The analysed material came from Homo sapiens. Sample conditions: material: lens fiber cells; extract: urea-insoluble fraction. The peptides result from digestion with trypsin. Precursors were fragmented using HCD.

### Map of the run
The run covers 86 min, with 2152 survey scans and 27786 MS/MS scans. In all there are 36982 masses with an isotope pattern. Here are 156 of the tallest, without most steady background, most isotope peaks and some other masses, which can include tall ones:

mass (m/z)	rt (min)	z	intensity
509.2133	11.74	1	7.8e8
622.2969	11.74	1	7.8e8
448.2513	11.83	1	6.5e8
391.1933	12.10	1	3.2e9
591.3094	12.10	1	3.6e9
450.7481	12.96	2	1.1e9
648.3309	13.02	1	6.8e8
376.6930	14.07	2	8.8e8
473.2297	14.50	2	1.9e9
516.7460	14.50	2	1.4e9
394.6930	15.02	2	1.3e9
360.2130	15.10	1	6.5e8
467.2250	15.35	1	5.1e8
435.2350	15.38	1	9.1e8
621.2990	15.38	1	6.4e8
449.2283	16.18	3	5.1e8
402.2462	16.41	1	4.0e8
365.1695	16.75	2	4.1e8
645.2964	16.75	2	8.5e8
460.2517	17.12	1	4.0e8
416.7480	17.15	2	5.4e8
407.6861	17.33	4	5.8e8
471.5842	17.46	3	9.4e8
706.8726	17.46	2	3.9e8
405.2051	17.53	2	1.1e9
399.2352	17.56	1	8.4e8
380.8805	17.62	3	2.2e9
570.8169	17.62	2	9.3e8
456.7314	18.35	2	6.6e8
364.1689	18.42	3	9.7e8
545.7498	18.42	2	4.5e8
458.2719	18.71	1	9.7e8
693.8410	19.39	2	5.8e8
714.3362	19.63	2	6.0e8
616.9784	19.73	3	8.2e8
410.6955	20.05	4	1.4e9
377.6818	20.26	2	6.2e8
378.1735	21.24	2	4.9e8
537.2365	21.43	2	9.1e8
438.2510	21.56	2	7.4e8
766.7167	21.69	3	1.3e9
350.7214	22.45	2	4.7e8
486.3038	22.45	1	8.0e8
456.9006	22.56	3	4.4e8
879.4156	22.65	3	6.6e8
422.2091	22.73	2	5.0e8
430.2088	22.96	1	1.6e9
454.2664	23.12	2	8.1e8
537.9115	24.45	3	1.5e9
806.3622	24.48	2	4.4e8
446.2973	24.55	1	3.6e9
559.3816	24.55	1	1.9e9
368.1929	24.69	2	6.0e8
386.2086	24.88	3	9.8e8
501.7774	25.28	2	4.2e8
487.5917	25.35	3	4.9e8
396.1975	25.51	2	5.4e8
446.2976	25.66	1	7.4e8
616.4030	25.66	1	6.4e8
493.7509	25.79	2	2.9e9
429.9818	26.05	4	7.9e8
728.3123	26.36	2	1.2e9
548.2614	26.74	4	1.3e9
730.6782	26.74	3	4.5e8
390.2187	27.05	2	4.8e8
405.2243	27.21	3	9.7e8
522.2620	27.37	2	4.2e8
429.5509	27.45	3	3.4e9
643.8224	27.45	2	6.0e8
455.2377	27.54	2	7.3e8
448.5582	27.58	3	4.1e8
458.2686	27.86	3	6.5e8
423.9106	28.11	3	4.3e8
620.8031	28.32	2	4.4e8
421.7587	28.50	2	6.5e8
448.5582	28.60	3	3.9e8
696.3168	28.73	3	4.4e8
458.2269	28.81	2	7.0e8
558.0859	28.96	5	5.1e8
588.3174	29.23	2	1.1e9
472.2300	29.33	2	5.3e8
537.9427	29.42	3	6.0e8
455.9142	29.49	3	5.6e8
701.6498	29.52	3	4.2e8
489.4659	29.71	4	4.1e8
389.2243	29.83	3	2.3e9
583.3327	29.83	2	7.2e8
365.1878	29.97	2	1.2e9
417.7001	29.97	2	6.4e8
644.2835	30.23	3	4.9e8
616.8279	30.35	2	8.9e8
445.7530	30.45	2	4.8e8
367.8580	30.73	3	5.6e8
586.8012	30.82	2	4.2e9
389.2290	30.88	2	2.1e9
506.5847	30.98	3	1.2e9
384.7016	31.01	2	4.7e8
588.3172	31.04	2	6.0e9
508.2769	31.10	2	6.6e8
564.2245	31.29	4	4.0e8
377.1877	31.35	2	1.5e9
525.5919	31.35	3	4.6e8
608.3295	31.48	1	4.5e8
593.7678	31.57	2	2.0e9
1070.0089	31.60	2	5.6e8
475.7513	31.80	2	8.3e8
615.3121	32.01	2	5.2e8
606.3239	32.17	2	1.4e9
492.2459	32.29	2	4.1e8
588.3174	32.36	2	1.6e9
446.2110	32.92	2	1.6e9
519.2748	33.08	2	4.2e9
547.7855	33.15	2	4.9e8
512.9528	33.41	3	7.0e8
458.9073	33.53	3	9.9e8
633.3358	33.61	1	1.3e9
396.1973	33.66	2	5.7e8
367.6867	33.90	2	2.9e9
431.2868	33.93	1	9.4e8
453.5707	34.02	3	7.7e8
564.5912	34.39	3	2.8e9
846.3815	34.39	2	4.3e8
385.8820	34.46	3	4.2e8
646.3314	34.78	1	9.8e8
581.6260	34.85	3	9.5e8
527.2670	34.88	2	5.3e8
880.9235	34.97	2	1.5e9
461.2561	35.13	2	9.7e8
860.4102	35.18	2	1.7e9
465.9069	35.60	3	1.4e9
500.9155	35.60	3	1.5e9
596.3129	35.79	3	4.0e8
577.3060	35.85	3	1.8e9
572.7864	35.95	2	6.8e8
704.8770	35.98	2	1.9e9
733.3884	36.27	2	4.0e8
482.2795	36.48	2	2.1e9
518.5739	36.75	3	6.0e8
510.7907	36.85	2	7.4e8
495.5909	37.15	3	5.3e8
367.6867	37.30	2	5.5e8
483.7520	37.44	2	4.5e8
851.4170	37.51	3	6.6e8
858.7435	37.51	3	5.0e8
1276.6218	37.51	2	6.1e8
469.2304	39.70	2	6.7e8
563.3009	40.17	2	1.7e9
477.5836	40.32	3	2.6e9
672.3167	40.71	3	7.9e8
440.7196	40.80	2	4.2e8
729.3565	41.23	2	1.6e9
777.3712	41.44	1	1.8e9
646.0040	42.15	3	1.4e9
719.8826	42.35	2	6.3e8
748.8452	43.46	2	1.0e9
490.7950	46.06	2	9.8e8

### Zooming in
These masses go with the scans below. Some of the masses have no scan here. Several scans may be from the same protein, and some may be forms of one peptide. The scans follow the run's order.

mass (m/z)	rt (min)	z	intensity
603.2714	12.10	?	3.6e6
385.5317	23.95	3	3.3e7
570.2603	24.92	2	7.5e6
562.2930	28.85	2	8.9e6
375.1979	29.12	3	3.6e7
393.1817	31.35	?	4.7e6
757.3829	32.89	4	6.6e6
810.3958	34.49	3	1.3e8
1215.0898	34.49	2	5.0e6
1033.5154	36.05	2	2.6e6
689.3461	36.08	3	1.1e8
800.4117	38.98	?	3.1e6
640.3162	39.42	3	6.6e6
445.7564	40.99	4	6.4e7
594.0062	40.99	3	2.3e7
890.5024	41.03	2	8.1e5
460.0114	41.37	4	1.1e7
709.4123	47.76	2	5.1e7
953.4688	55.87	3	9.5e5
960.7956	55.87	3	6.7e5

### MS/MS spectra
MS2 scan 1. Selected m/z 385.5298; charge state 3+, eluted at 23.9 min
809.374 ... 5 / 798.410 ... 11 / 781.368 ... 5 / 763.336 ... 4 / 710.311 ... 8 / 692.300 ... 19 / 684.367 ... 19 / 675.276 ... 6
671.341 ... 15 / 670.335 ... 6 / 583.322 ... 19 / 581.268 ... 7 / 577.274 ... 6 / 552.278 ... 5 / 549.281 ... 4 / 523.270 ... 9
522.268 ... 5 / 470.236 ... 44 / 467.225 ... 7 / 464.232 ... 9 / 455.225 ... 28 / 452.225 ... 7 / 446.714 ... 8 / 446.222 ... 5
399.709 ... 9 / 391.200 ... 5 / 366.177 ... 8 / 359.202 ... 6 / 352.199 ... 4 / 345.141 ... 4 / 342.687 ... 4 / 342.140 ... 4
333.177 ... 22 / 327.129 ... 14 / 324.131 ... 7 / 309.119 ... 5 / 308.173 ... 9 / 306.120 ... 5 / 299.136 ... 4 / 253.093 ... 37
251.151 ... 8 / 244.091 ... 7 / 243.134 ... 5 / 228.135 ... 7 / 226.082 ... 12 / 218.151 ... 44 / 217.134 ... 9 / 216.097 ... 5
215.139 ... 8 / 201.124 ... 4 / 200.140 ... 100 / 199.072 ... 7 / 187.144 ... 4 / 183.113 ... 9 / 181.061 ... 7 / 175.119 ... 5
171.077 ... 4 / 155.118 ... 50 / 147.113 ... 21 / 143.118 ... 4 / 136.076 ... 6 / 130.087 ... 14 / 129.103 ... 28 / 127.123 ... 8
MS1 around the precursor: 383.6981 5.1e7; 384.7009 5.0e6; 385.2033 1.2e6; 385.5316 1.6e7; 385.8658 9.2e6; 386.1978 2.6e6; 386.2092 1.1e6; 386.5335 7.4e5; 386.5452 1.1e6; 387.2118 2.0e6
Best hit: (+57.02)-GLENTLHDAK
Confidence: 65%
Lower-ranked matches: another sequence or form, probability 35%
From: Phakinin (BFSP2, Q13515), if the peptide is right
Fragment ions: 147.113 y1, 218.151 y2, 333.177 y3, 470.236 y4, 583.322 y5, 684.367 y6, 342.687 y6++, 798.410 y7, 399.709 y7++, 464.232 y8++, 228.135 b2, 129.103 y1-H2O, 130.087 y1-NH3, 201.124 y2-NH3, 452.225 y4-H2O, 391.200 y7-NH3++, 455.225 y8-H2O++, 200.140 a2, 187.144 int(TL-CO), 215.139 int(TL), 216.097 int(NT), 226.082 int(EN-H2O), 243.134 int(LE), 244.091 int(EN), 251.151 int(LH), 253.093 int(HD), 324.131 int(HDA), 327.129 int(ENT-H2O), 345.141 int(ENT), 352.199 int(TLH), 366.177 int(LHD), 467.225 int(TLHD)

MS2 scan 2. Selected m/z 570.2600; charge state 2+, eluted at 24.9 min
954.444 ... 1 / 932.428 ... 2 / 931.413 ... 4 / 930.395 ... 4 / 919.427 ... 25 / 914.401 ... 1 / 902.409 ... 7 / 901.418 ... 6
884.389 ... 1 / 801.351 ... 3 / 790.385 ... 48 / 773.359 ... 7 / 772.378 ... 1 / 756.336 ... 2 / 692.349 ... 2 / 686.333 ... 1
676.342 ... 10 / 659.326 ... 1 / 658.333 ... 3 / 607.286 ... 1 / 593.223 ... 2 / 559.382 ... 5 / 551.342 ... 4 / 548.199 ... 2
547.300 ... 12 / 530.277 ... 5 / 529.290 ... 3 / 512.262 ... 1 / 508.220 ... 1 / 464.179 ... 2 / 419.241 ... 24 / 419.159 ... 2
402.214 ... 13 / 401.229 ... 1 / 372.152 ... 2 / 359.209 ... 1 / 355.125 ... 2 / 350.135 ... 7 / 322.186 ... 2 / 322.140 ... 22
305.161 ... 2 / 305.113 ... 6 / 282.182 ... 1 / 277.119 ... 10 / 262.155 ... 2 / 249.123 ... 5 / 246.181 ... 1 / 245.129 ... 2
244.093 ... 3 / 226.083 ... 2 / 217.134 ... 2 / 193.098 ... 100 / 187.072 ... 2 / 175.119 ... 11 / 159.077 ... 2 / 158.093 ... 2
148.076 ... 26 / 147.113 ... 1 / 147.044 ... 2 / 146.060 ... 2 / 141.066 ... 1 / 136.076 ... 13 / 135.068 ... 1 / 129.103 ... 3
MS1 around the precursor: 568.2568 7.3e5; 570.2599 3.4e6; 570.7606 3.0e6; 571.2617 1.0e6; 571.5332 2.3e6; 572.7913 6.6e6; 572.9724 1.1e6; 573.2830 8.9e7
Best hit: (+57.02)-YENEQPFR
Confidence: 85%
Lower-ranked matches: another sequence or form, probability 15%
From: Phakinin (BFSP2, Q13515)
Fragment ions: 175.119 y1, 322.186 y2, 419.241 y3, 547.300 y4, 676.342 y5, 790.385 y6, 919.427 y7, 350.135 b2, 464.179 b3, 593.223 b4, 158.093 y1-NH3, 305.161 y2-NH3, 401.229 y3-H2O, 402.214 y3-NH3, 529.290 y4-H2O, 530.277 y4-NH3, 658.333 y5-H2O, 772.378 y6-H2O, 773.359 y6-NH3, 901.418 y7-H2O, 902.409 y7-NH3, 193.098 a1, 322.140 a2, 217.134 int(PF-CO), 226.083 int(EN-H2O), 244.093 int(EN), 245.129 int(PF), 372.152 int(NEQ), 136.076 imm Y

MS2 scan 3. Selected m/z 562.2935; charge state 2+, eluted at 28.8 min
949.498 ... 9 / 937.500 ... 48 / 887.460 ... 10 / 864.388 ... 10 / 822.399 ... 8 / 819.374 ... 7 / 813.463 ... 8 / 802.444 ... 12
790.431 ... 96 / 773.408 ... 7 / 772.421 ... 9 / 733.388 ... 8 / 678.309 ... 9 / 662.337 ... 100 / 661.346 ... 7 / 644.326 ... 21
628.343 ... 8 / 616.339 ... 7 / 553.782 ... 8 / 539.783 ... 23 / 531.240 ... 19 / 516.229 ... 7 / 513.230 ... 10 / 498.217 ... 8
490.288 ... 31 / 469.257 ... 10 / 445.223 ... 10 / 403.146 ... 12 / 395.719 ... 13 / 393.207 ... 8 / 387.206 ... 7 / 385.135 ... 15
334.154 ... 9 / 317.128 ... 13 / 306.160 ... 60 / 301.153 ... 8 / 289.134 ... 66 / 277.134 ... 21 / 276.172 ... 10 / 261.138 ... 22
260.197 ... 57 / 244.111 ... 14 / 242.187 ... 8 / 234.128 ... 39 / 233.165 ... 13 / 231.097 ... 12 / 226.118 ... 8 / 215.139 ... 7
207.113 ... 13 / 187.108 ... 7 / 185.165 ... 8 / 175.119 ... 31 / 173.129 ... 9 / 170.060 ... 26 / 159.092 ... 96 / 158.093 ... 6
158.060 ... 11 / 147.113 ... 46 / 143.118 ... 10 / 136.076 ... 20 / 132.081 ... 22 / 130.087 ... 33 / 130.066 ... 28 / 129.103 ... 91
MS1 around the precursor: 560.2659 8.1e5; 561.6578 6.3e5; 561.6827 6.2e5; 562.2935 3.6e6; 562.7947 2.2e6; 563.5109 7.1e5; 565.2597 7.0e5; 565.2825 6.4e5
Best hit: WFKGN(+0.98)TELK
Confidence: 98%
Lower-ranked matches: none
From: Cell adhesion molecule 1 (CADM1, Q9BY67)
Fragment ions: 147.113 y1, 260.197 y2, 490.288 y4, 662.337 y6, 790.431 y7, 395.719 y7++, 937.500 y8, 469.257 y8++, 334.154 b2, 864.388 b7, 129.103 y1-H2O, 130.087 y1-NH3, 242.187 y2-H2O, 644.326 y6-H2O, 772.421 y7-H2O, 773.408 y7-NH3, 387.206 y7-NH3++, 445.223 b3-NH3, 306.160 a2, 553.782 parent-NH3++, 231.097 int(TE), 276.172 int(FK), 301.153 int(KGN(+0.98)), 403.146 int(GN(+0.98)TE), 159.092 imm W

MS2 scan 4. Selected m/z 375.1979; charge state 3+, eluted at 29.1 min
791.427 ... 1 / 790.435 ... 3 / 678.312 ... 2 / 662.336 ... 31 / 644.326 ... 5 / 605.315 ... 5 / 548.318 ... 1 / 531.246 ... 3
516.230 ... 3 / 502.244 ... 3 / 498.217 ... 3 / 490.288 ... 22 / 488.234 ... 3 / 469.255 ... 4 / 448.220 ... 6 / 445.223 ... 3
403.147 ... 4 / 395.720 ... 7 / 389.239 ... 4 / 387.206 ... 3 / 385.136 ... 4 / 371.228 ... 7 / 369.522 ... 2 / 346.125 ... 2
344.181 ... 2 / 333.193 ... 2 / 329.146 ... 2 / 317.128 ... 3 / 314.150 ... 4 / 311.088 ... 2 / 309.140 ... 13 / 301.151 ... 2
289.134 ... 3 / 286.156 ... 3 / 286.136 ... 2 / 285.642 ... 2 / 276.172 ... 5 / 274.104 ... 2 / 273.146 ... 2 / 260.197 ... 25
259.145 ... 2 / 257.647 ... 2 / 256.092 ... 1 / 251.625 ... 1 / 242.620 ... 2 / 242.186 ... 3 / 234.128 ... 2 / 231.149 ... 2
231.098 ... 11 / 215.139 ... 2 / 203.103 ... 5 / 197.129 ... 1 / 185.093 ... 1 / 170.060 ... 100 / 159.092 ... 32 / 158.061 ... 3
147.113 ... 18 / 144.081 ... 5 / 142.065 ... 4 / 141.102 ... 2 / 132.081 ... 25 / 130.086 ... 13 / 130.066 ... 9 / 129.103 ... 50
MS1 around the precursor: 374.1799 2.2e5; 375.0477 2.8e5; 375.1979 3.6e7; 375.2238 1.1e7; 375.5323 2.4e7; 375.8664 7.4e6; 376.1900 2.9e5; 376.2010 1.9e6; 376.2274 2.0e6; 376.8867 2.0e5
Same neutral mass as scan 3, at another charge and at about the same time. Shared peaks include scan 3's y1, y2, y4, y6, y7, y7++ and y8++.
Best hit: WFKGN(+0.98)TELK
Confidence: 99%
Lower-ranked matches: none
From: Cell adhesion molecule 1 (CADM1, Q9BY67)
Fragment ions: 147.113 y1, 260.197 y2, 389.239 y3, 490.288 y4, 605.315 y5, 662.336 y6, 790.435 y7, 395.720 y7++, 469.255 y8++, 129.103 y1-H2O, 130.086 y1-NH3, 242.186 y2-H2O, 371.228 y3-H2O, 644.326 y6-H2O, 387.206 y7-NH3++, 445.223 b3-NH3, 502.244 b4-NH3, 251.625 b4-NH3++, 309.140 b5-NH3++, 369.522 parent-NH3+++, 203.103 int(TE-CO), 231.098 int(TE), 256.092 int(GN(+0.98)T-H2O), 274.104 int(GN(+0.98)T), 276.172 int(FK), 301.151 int(KGN(+0.98)), 333.193 int(FKG), 344.181 int(TEL), 346.125 int(N(+0.98)TE), 403.147 int(GN(+0.98)TE), 448.220 int(FKGN(+0.98)), 159.092 imm W

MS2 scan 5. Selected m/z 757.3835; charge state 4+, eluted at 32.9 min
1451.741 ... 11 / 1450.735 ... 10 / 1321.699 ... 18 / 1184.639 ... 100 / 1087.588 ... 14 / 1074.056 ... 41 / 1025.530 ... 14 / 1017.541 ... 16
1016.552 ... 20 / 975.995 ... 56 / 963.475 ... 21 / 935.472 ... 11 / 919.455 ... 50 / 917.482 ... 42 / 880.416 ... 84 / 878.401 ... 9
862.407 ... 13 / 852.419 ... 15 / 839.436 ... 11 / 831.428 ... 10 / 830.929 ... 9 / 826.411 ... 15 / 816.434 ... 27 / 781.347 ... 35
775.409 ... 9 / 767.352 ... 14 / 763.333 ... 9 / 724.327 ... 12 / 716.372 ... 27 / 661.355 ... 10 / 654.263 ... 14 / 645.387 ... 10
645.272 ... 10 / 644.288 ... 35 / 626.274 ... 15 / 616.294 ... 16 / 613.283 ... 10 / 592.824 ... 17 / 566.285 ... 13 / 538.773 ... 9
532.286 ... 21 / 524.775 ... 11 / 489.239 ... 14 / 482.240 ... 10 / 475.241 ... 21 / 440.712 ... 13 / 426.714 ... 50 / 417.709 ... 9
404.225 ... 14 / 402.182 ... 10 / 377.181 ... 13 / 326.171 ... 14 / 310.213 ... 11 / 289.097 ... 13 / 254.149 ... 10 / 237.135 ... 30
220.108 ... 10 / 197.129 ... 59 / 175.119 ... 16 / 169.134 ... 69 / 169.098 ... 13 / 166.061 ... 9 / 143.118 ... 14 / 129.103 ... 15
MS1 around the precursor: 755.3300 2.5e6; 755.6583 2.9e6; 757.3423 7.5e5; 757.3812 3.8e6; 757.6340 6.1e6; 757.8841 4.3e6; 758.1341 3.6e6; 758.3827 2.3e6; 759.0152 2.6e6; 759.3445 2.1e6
Best hit: VHKEDDGVPVIC(+57.02)QVEHPAVTGNLQTQR
Confidence: 99%
Lower-ranked matches: none
From: Cell adhesion molecule 1 (CADM1, Q9BY67)
Fragment ions: 175.119 y1, 404.225 y3, 532.286 y4, 816.434 y7, 917.482 y8, 1016.552 y9, 1087.588 y10, 1184.639 y11, 592.824 y11++, 1321.699 y12, 661.355 y12++, 1450.735 y13, 775.409 y14++, 839.436 y15++, 919.455 y16++, 975.995 y17++, 1025.530 y18++, 1074.056 y19++, 716.372 y19+++, 237.135 b2, 724.327 b6, 781.347 b7, 880.416 b8, 440.712 b8++, 489.239 b9++, 538.773 b10++, 830.929 y15-NH3++, 763.333 b7-H2O, 862.407 b8-H2O, 852.419 a8, 169.098 int(PA), 169.134 int(VP-CO), 197.129 int(VP), 254.149 int(GVP), 289.097 int(C(+57.02)Q), 310.213 int(PVI), 402.182 int(IC(+57.02)Q), 831.428 y15-NH3++ iso1, 1451.741 y13 iso1

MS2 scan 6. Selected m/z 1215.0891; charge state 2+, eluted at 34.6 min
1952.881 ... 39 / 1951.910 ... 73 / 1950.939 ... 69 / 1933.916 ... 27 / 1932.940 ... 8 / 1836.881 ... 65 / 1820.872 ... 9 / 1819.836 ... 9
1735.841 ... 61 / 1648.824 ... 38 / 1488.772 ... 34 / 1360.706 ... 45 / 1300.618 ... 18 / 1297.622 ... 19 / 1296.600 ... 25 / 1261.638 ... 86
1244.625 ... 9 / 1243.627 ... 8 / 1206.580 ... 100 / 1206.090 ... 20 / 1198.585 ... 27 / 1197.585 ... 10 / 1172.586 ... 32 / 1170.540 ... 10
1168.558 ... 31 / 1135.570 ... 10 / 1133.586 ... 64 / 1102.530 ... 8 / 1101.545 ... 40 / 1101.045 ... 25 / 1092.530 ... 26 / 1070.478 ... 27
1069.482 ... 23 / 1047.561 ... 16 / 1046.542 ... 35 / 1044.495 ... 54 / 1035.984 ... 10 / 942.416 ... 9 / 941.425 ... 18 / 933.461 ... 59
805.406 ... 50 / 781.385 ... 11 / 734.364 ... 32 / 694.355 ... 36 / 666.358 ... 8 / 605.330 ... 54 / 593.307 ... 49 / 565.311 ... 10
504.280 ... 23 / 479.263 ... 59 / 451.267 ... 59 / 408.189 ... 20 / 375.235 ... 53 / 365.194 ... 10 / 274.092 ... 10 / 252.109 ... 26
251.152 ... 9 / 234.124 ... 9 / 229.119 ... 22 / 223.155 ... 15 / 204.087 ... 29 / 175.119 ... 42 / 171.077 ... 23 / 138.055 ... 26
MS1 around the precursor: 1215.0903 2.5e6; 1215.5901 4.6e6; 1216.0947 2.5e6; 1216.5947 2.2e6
Best hit: VELHNTSC(+57.02)QVQSLQAETESLR
Confidence: 99%
Lower-ranked matches: none
From: Phakinin (BFSP2, Q13515)
Fragment ions: 175.119 y1, 375.235 y3, 504.280 y4, 605.330 y5, 734.364 y6, 805.406 y7, 933.461 y8, 1046.542 y9, 1133.586 y10, 1261.638 y11, 1360.706 y12, 1488.772 y13, 1648.824 y14, 1735.841 y15, 1836.881 y16, 1950.939 y17, 1044.495 y18++, 1101.045 y19++, 229.119 b2, 479.263 b4, 593.307 b5, 694.355 b6, 781.385 b7, 941.425 b8, 1069.482 b9, 1168.558 b10, 1296.600 b11, 1243.627 y11-H2O, 1244.625 y11-NH3, 1819.836 y16-NH3, 1932.940 y17-H2O, 1933.916 y17-NH3, 1035.984 y18-NH3++, 1092.530 y19-NH3++, 451.267 a4, 565.311 a5, 666.358 a6, 1206.090 parent-H2O++, 1206.580 parent-NH3++, 223.155 int(LH-CO), 251.152 int(LH), 252.109 int(HN), 365.194 int(LHN), 1070.478 b9 iso1, 1101.545 y19++ iso1

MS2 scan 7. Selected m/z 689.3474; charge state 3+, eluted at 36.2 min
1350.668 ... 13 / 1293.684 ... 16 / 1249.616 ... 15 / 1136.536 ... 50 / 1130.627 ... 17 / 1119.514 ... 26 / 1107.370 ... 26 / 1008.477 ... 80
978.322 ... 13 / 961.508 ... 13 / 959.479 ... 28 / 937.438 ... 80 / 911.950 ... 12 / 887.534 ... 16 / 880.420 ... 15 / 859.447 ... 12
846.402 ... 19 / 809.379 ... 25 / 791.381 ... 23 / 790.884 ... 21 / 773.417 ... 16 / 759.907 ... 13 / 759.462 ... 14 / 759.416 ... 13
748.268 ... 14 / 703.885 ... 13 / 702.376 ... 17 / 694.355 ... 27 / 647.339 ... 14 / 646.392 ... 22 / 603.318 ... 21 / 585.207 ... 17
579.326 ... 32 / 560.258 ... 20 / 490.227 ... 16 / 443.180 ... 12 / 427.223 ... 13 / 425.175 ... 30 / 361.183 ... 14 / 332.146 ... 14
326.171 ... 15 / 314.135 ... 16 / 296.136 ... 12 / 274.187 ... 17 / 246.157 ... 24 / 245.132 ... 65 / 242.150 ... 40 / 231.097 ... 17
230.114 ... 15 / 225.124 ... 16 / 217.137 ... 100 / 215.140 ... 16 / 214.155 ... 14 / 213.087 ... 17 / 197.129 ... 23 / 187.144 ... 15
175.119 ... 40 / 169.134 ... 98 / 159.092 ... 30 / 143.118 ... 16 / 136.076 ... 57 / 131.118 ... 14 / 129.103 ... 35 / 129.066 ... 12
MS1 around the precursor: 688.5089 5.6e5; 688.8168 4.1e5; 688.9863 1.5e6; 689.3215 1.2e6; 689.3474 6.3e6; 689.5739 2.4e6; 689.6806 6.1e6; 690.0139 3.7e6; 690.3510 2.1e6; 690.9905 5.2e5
Best hit: LMLQTETIQAGADDFKER
Confidence: 99%
Lower-ranked matches: none
From: Phakinin (BFSP2, Q13515)
Fragment ions: 175.119 y1, 579.326 y4, 694.355 y5, 809.379 y6, 880.420 y7, 937.438 y8, 1008.477 y9, 1136.536 y10, 1249.616 y11, 1350.668 y12, 790.884 y14++, 245.132 b2, 1119.514 y10-NH3, 560.258 y10-NH3++, 846.402 y15-NH3++, 217.137 a2, 129.066 int(AG), 187.144 int(TI-CO), 197.129 int(TI-H2O), 213.087 int(TE-H2O), 214.155 int(LQ-CO), 215.140 int(TI), 230.114 int(QT), 231.097 int(TE), 242.150 int(LQ), 314.135 int(TET-H2O), 332.146 int(TET), 791.381 y14++ iso1

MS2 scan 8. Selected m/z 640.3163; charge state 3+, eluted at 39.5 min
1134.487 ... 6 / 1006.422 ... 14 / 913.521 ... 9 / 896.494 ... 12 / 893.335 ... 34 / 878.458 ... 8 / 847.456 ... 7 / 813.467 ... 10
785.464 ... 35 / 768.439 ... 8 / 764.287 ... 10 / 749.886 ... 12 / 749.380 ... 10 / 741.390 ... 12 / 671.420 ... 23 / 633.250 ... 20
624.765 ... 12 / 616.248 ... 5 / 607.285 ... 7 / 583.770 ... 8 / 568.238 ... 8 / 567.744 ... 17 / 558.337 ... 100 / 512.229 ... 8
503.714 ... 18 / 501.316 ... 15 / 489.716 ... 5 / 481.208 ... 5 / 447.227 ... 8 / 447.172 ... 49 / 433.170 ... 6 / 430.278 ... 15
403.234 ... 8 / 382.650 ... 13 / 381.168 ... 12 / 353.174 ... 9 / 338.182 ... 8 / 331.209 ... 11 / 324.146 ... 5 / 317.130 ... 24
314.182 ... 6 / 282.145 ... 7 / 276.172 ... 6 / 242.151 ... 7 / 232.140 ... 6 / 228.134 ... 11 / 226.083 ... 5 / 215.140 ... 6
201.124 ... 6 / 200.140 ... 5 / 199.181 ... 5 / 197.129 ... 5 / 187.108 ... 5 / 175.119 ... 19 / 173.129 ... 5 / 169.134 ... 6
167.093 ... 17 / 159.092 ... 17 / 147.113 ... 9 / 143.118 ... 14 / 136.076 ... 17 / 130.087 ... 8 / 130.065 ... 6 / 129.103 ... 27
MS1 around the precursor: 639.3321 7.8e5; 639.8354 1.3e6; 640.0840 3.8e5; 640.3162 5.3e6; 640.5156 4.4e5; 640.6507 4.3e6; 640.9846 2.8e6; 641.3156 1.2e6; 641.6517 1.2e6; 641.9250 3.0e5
Best hit: (+57.02)-HWHDMELQNLGAVVGR
Confidence: 45%
Lower-ranked matches: HWH(+57.02)DMELQNLGAVVGR, probability 15%; H(+57.02)WHDMELQNLGAVVGR, probability 15%; another sequence or form, probability 25%
From: Phakinin (BFSP2, Q13515), if the peptide is right
Fragment ions (best match): 175.119 y1, 232.140 y2, 331.209 y3, 430.278 y4, 501.316 y5, 558.337 y6, 671.420 y7, 785.464 y8, 913.521 y9, 381.168 b2, 633.250 b4, 317.130 b4++, 764.287 b5, 382.650 b5++, 893.335 b6, 447.172 b6++, 1006.422 b7, 503.714 b7++, 1134.487 b8, 567.744 b8++, 624.765 b9++, 314.182 y3-NH3, 768.439 y8-NH3, 896.494 y9-NH3, 616.248 b9-NH3++, 167.093 a1, 353.174 a2, 200.140 int(NL-CO), 228.134 int(NL), 242.151 int(LQ), 324.146 int(WH), 159.092 imm W

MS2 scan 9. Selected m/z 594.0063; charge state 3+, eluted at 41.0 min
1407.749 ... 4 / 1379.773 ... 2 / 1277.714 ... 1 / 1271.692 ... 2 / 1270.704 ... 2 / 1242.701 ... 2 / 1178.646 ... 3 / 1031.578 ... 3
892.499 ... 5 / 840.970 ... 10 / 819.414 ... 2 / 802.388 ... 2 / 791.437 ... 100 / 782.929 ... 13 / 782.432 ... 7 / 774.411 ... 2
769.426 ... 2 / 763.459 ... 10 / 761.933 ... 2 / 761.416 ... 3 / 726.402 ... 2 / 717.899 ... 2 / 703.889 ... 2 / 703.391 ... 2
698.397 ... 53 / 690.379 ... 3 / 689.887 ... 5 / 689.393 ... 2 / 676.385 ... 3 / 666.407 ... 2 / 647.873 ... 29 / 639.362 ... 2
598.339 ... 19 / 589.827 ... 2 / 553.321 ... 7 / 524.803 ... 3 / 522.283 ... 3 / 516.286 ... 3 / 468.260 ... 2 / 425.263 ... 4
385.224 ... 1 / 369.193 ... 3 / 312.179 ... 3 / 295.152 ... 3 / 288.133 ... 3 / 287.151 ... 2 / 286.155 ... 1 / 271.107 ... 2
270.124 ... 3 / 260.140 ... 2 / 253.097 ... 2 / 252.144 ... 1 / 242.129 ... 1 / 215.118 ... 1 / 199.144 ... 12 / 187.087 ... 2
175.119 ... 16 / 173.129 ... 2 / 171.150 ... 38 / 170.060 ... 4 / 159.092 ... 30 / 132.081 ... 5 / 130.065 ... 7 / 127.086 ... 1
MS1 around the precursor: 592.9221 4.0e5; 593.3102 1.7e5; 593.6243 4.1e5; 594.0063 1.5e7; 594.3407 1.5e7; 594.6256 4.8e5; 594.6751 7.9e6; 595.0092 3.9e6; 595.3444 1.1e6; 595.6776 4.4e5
Best hit: VVWTVFREPIQLHR
Confidence: 99%
Lower-ranked matches: none
From: Carbonic anhydrase 4 (CA4, P22748)
Fragment ions: 175.119 y1, 312.179 y2, 425.263 y3, 553.321 y4, 666.407 y5, 763.459 y6, 892.499 y7, 524.803 y8++, 598.339 y9++, 647.873 y10++, 698.397 y11++, 791.437 y12++, 840.970 y13++, 199.144 b2, 385.224 b3, 295.152 y2-NH3, 1031.578 y8-NH3, 516.286 y8-NH3++, 1178.646 y9-NH3, 589.827 y9-NH3++, 1277.714 y10-NH3, 639.362 y10-NH3++, 689.393 y11-H2O++, 689.887 y11-NH3++, 782.432 y12-H2O++, 782.929 y12-NH3++, 468.260 b4-H2O, 726.402 b12-NH3++, 171.150 a2, 260.140 int(WT-CO), 270.124 int(WT-H2O), 286.155 int(VW), 288.133 int(WT), 159.092 imm W

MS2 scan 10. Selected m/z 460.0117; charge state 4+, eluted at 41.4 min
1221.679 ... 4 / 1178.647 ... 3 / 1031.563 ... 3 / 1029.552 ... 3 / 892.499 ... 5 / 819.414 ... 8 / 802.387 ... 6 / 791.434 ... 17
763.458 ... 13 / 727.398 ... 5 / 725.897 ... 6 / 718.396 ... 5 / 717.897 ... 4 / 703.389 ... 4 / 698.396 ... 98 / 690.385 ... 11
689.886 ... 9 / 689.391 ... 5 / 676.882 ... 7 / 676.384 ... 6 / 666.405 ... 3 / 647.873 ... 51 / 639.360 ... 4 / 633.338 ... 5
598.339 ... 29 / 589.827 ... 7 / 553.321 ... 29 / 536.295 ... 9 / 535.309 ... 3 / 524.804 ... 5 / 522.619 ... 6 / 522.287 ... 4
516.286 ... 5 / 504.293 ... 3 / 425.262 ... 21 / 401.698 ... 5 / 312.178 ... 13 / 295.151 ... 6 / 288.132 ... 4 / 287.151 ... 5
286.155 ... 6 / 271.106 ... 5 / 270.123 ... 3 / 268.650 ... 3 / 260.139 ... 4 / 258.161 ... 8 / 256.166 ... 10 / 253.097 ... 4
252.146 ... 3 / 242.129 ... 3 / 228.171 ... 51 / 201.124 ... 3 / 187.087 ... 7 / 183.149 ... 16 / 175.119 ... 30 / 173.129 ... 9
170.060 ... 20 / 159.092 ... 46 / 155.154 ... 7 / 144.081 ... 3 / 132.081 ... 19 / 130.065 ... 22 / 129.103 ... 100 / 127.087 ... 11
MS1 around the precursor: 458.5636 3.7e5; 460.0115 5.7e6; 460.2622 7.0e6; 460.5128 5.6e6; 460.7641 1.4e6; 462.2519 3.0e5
Compared with scan 9, this peptide measures about 57.02 Da heavier. Recurring here: scan 9's y5, y6, y7, y8++, y9++, y10++, y11++ and y12++. Moved by the same mass: that scan's b2 to 256.166.
Best hit: (+57.02)-VVWTVFREPIQLHR
Confidence: 60%
Lower-ranked matches: another sequence or form, probability 40%
From: Carbonic anhydrase 4 (CA4, P22748), if the peptide is right
Fragment ions: 175.119 y1, 312.178 y2, 425.262 y3, 553.321 y4, 666.405 y5, 763.458 y6, 892.499 y7, 524.804 y8++, 598.339 y9++, 647.873 y10++, 698.396 y11++, 791.434 y12++, 256.166 b2, 295.151 y2-NH3, 535.309 y4-H2O, 536.295 y4-NH3, 268.650 y4-NH3++, 516.286 y8-NH3++, 1178.647 y9-NH3, 589.827 y9-NH3++, 639.360 y10-NH3++, 689.391 y11-H2O++, 689.886 y11-NH3++, 129.103 a1, 228.171 a2, 173.129 int(TV-CO), 201.124 int(TV), 258.161 int(VW-CO), 260.139 int(WT-CO), 270.123 int(WT-H2O), 286.155 int(VW), 288.132 int(WT), 504.293 int(TVFR), 159.092 imm W, 690.385 y11-NH3++ iso1

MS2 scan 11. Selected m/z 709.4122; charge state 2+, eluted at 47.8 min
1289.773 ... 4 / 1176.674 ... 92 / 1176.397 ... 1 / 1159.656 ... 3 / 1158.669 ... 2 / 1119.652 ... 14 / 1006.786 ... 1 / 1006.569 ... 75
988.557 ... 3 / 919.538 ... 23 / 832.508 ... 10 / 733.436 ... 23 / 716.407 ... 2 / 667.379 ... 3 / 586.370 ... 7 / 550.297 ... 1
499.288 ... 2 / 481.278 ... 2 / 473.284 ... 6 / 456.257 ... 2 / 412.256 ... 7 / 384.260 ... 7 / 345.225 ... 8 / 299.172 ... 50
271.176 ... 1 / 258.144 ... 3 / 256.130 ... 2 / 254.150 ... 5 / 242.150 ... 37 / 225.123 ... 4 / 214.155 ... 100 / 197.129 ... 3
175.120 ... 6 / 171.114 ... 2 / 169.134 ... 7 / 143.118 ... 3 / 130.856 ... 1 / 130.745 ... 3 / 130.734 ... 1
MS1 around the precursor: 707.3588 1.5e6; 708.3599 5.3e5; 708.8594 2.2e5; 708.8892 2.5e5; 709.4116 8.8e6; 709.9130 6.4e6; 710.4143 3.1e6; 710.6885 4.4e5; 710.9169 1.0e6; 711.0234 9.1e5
Best hit: (+57.02)-ALGISSVFLQGLR
Confidence: 65%
Lower-ranked matches: another sequence or form, probability 35%
From: Phakinin (BFSP2, Q13515), if the peptide is right
Fragment ions: 175.120 y1, 345.225 y3, 473.284 y4, 586.370 y5, 733.436 y6, 832.508 y7, 919.538 y8, 1006.569 y9, 1119.652 y10, 1176.674 y11, 242.150 b2, 299.172 b3, 412.256 b4, 499.288 b5, 456.257 y4-NH3, 716.407 y6-NH3, 988.557 y9-H2O, 1158.669 y11-H2O, 1159.656 y11-NH3, 481.278 b5-H2O, 667.379 b7-H2O, 214.155 a2, 271.176 a3, 384.260 a4, 143.118 int(LG-CO), 171.114 int(LG), 258.144 int(GIS)

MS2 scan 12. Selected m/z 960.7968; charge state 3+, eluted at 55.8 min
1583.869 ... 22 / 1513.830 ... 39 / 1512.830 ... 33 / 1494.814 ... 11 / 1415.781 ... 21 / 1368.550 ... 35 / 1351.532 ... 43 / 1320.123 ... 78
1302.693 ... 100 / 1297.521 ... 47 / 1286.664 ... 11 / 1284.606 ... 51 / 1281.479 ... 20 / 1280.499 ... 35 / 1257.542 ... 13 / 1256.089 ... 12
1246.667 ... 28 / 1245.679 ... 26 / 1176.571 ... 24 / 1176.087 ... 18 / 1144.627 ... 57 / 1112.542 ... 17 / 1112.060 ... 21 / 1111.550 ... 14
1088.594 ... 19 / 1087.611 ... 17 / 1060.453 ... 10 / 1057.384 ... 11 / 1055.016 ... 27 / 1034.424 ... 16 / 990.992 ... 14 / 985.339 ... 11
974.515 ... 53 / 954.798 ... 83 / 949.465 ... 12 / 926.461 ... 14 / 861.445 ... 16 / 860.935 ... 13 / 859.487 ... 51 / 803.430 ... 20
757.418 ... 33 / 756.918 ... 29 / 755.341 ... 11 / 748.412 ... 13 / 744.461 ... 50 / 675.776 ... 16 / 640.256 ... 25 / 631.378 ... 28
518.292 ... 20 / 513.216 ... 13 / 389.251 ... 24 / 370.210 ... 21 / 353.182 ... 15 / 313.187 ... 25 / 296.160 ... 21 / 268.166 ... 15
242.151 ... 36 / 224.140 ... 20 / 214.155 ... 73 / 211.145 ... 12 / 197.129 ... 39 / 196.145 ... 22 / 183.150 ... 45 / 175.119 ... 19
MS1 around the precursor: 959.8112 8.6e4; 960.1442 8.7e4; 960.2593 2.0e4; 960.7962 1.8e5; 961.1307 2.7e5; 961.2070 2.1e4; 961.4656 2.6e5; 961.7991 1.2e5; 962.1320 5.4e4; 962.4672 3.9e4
Best hit: none found

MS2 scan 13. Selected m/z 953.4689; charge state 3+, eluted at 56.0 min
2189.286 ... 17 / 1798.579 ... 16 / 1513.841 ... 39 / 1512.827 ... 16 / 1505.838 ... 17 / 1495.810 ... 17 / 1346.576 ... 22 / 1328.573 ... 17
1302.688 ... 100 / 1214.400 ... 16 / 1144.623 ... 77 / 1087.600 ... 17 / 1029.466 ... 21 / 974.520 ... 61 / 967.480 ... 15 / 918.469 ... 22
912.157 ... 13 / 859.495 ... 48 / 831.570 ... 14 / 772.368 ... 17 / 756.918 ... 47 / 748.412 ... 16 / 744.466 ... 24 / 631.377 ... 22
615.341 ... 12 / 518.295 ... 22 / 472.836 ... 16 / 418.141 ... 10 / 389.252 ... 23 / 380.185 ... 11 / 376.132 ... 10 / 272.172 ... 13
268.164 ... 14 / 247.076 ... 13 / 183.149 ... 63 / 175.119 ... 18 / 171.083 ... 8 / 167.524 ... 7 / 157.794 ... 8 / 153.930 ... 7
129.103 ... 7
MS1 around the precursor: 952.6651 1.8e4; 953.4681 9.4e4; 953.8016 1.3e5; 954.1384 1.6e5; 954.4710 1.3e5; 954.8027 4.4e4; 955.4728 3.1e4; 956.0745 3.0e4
Best hit: QLAGC(+57.02)ELEQMDAPIGTGLDDILETIR
Confidence: 99%
Lower-ranked matches: none
From: Phakinin (BFSP2, Q13515)
Fragment ions: 175.119 y1, 389.252 y3, 518.295 y4, 631.377 y5, 744.466 y6, 859.495 y7, 974.520 y8, 1087.600 y9, 1144.623 y10, 1302.688 y12, 1512.827 y14, 756.918 y14++, 772.368 b7, 1029.466 b9, 1346.576 b12, 1495.810 y14-NH3, 748.412 y14-NH3++, 1328.573 b12-H2O, 247.076 int(MD), 268.164 int(PIG), 418.141 int(AGC(+57.02)E)

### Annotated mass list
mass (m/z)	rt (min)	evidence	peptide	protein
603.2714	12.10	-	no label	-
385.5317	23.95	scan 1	(+57.02)-GLENTLHDAK (uncertain)	BFSP2, if the peptide is right
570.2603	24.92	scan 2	(+57.02)-YENEQPFR	BFSP2
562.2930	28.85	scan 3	WFKGN(+0.98)TELK	CADM1
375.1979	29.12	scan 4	WFKGN(+0.98)TELK	CADM1
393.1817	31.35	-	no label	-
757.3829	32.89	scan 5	VHKEDDGVPVIC(+57.02)QVEHPAVTGNLQTQR	CADM1
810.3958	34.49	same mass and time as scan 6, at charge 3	VELHNTSC(+57.02)QVQSLQAETESLR	BFSP2
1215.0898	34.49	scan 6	VELHNTSC(+57.02)QVQSLQAETESLR	BFSP2
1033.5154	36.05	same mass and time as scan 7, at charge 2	LMLQTETIQAGADDFKER	BFSP2
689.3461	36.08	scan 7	LMLQTETIQAGADDFKER	BFSP2
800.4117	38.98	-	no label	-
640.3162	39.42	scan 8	(+57.02)-HWHDMELQNLGAVVGR (only a guess)	BFSP2, if the peptide is right
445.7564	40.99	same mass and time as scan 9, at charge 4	VVWTVFREPIQLHR	CA4
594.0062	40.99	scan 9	VVWTVFREPIQLHR	CA4
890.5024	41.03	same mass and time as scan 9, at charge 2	VVWTVFREPIQLHR	CA4
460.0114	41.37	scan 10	(+57.02)-VVWTVFREPIQLHR (uncertain)	CA4, if the peptide is right
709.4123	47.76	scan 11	(+57.02)-ALGISSVFLQGLR (uncertain)	BFSP2, if the peptide is right
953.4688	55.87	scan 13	QLAGC(+57.02)ELEQMDAPIGTGLDDILETIR	BFSP2
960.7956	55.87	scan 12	no label	-

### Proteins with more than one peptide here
- Scans 2, 6, 7 and 13: 4 peptides of Phakinin (BFSP2, Q13515). These scans cover residues 174-199, 251-276 and 319-339 of its 415 residues. Scans 1, 8 and 11 may belong here too.
- Scans 3, 4 and 5: 2 peptides of Cell adhesion molecule 1 (CADM1, Q9BY67). These scans cover residues 179-187 and 209-235 of its 442 residues.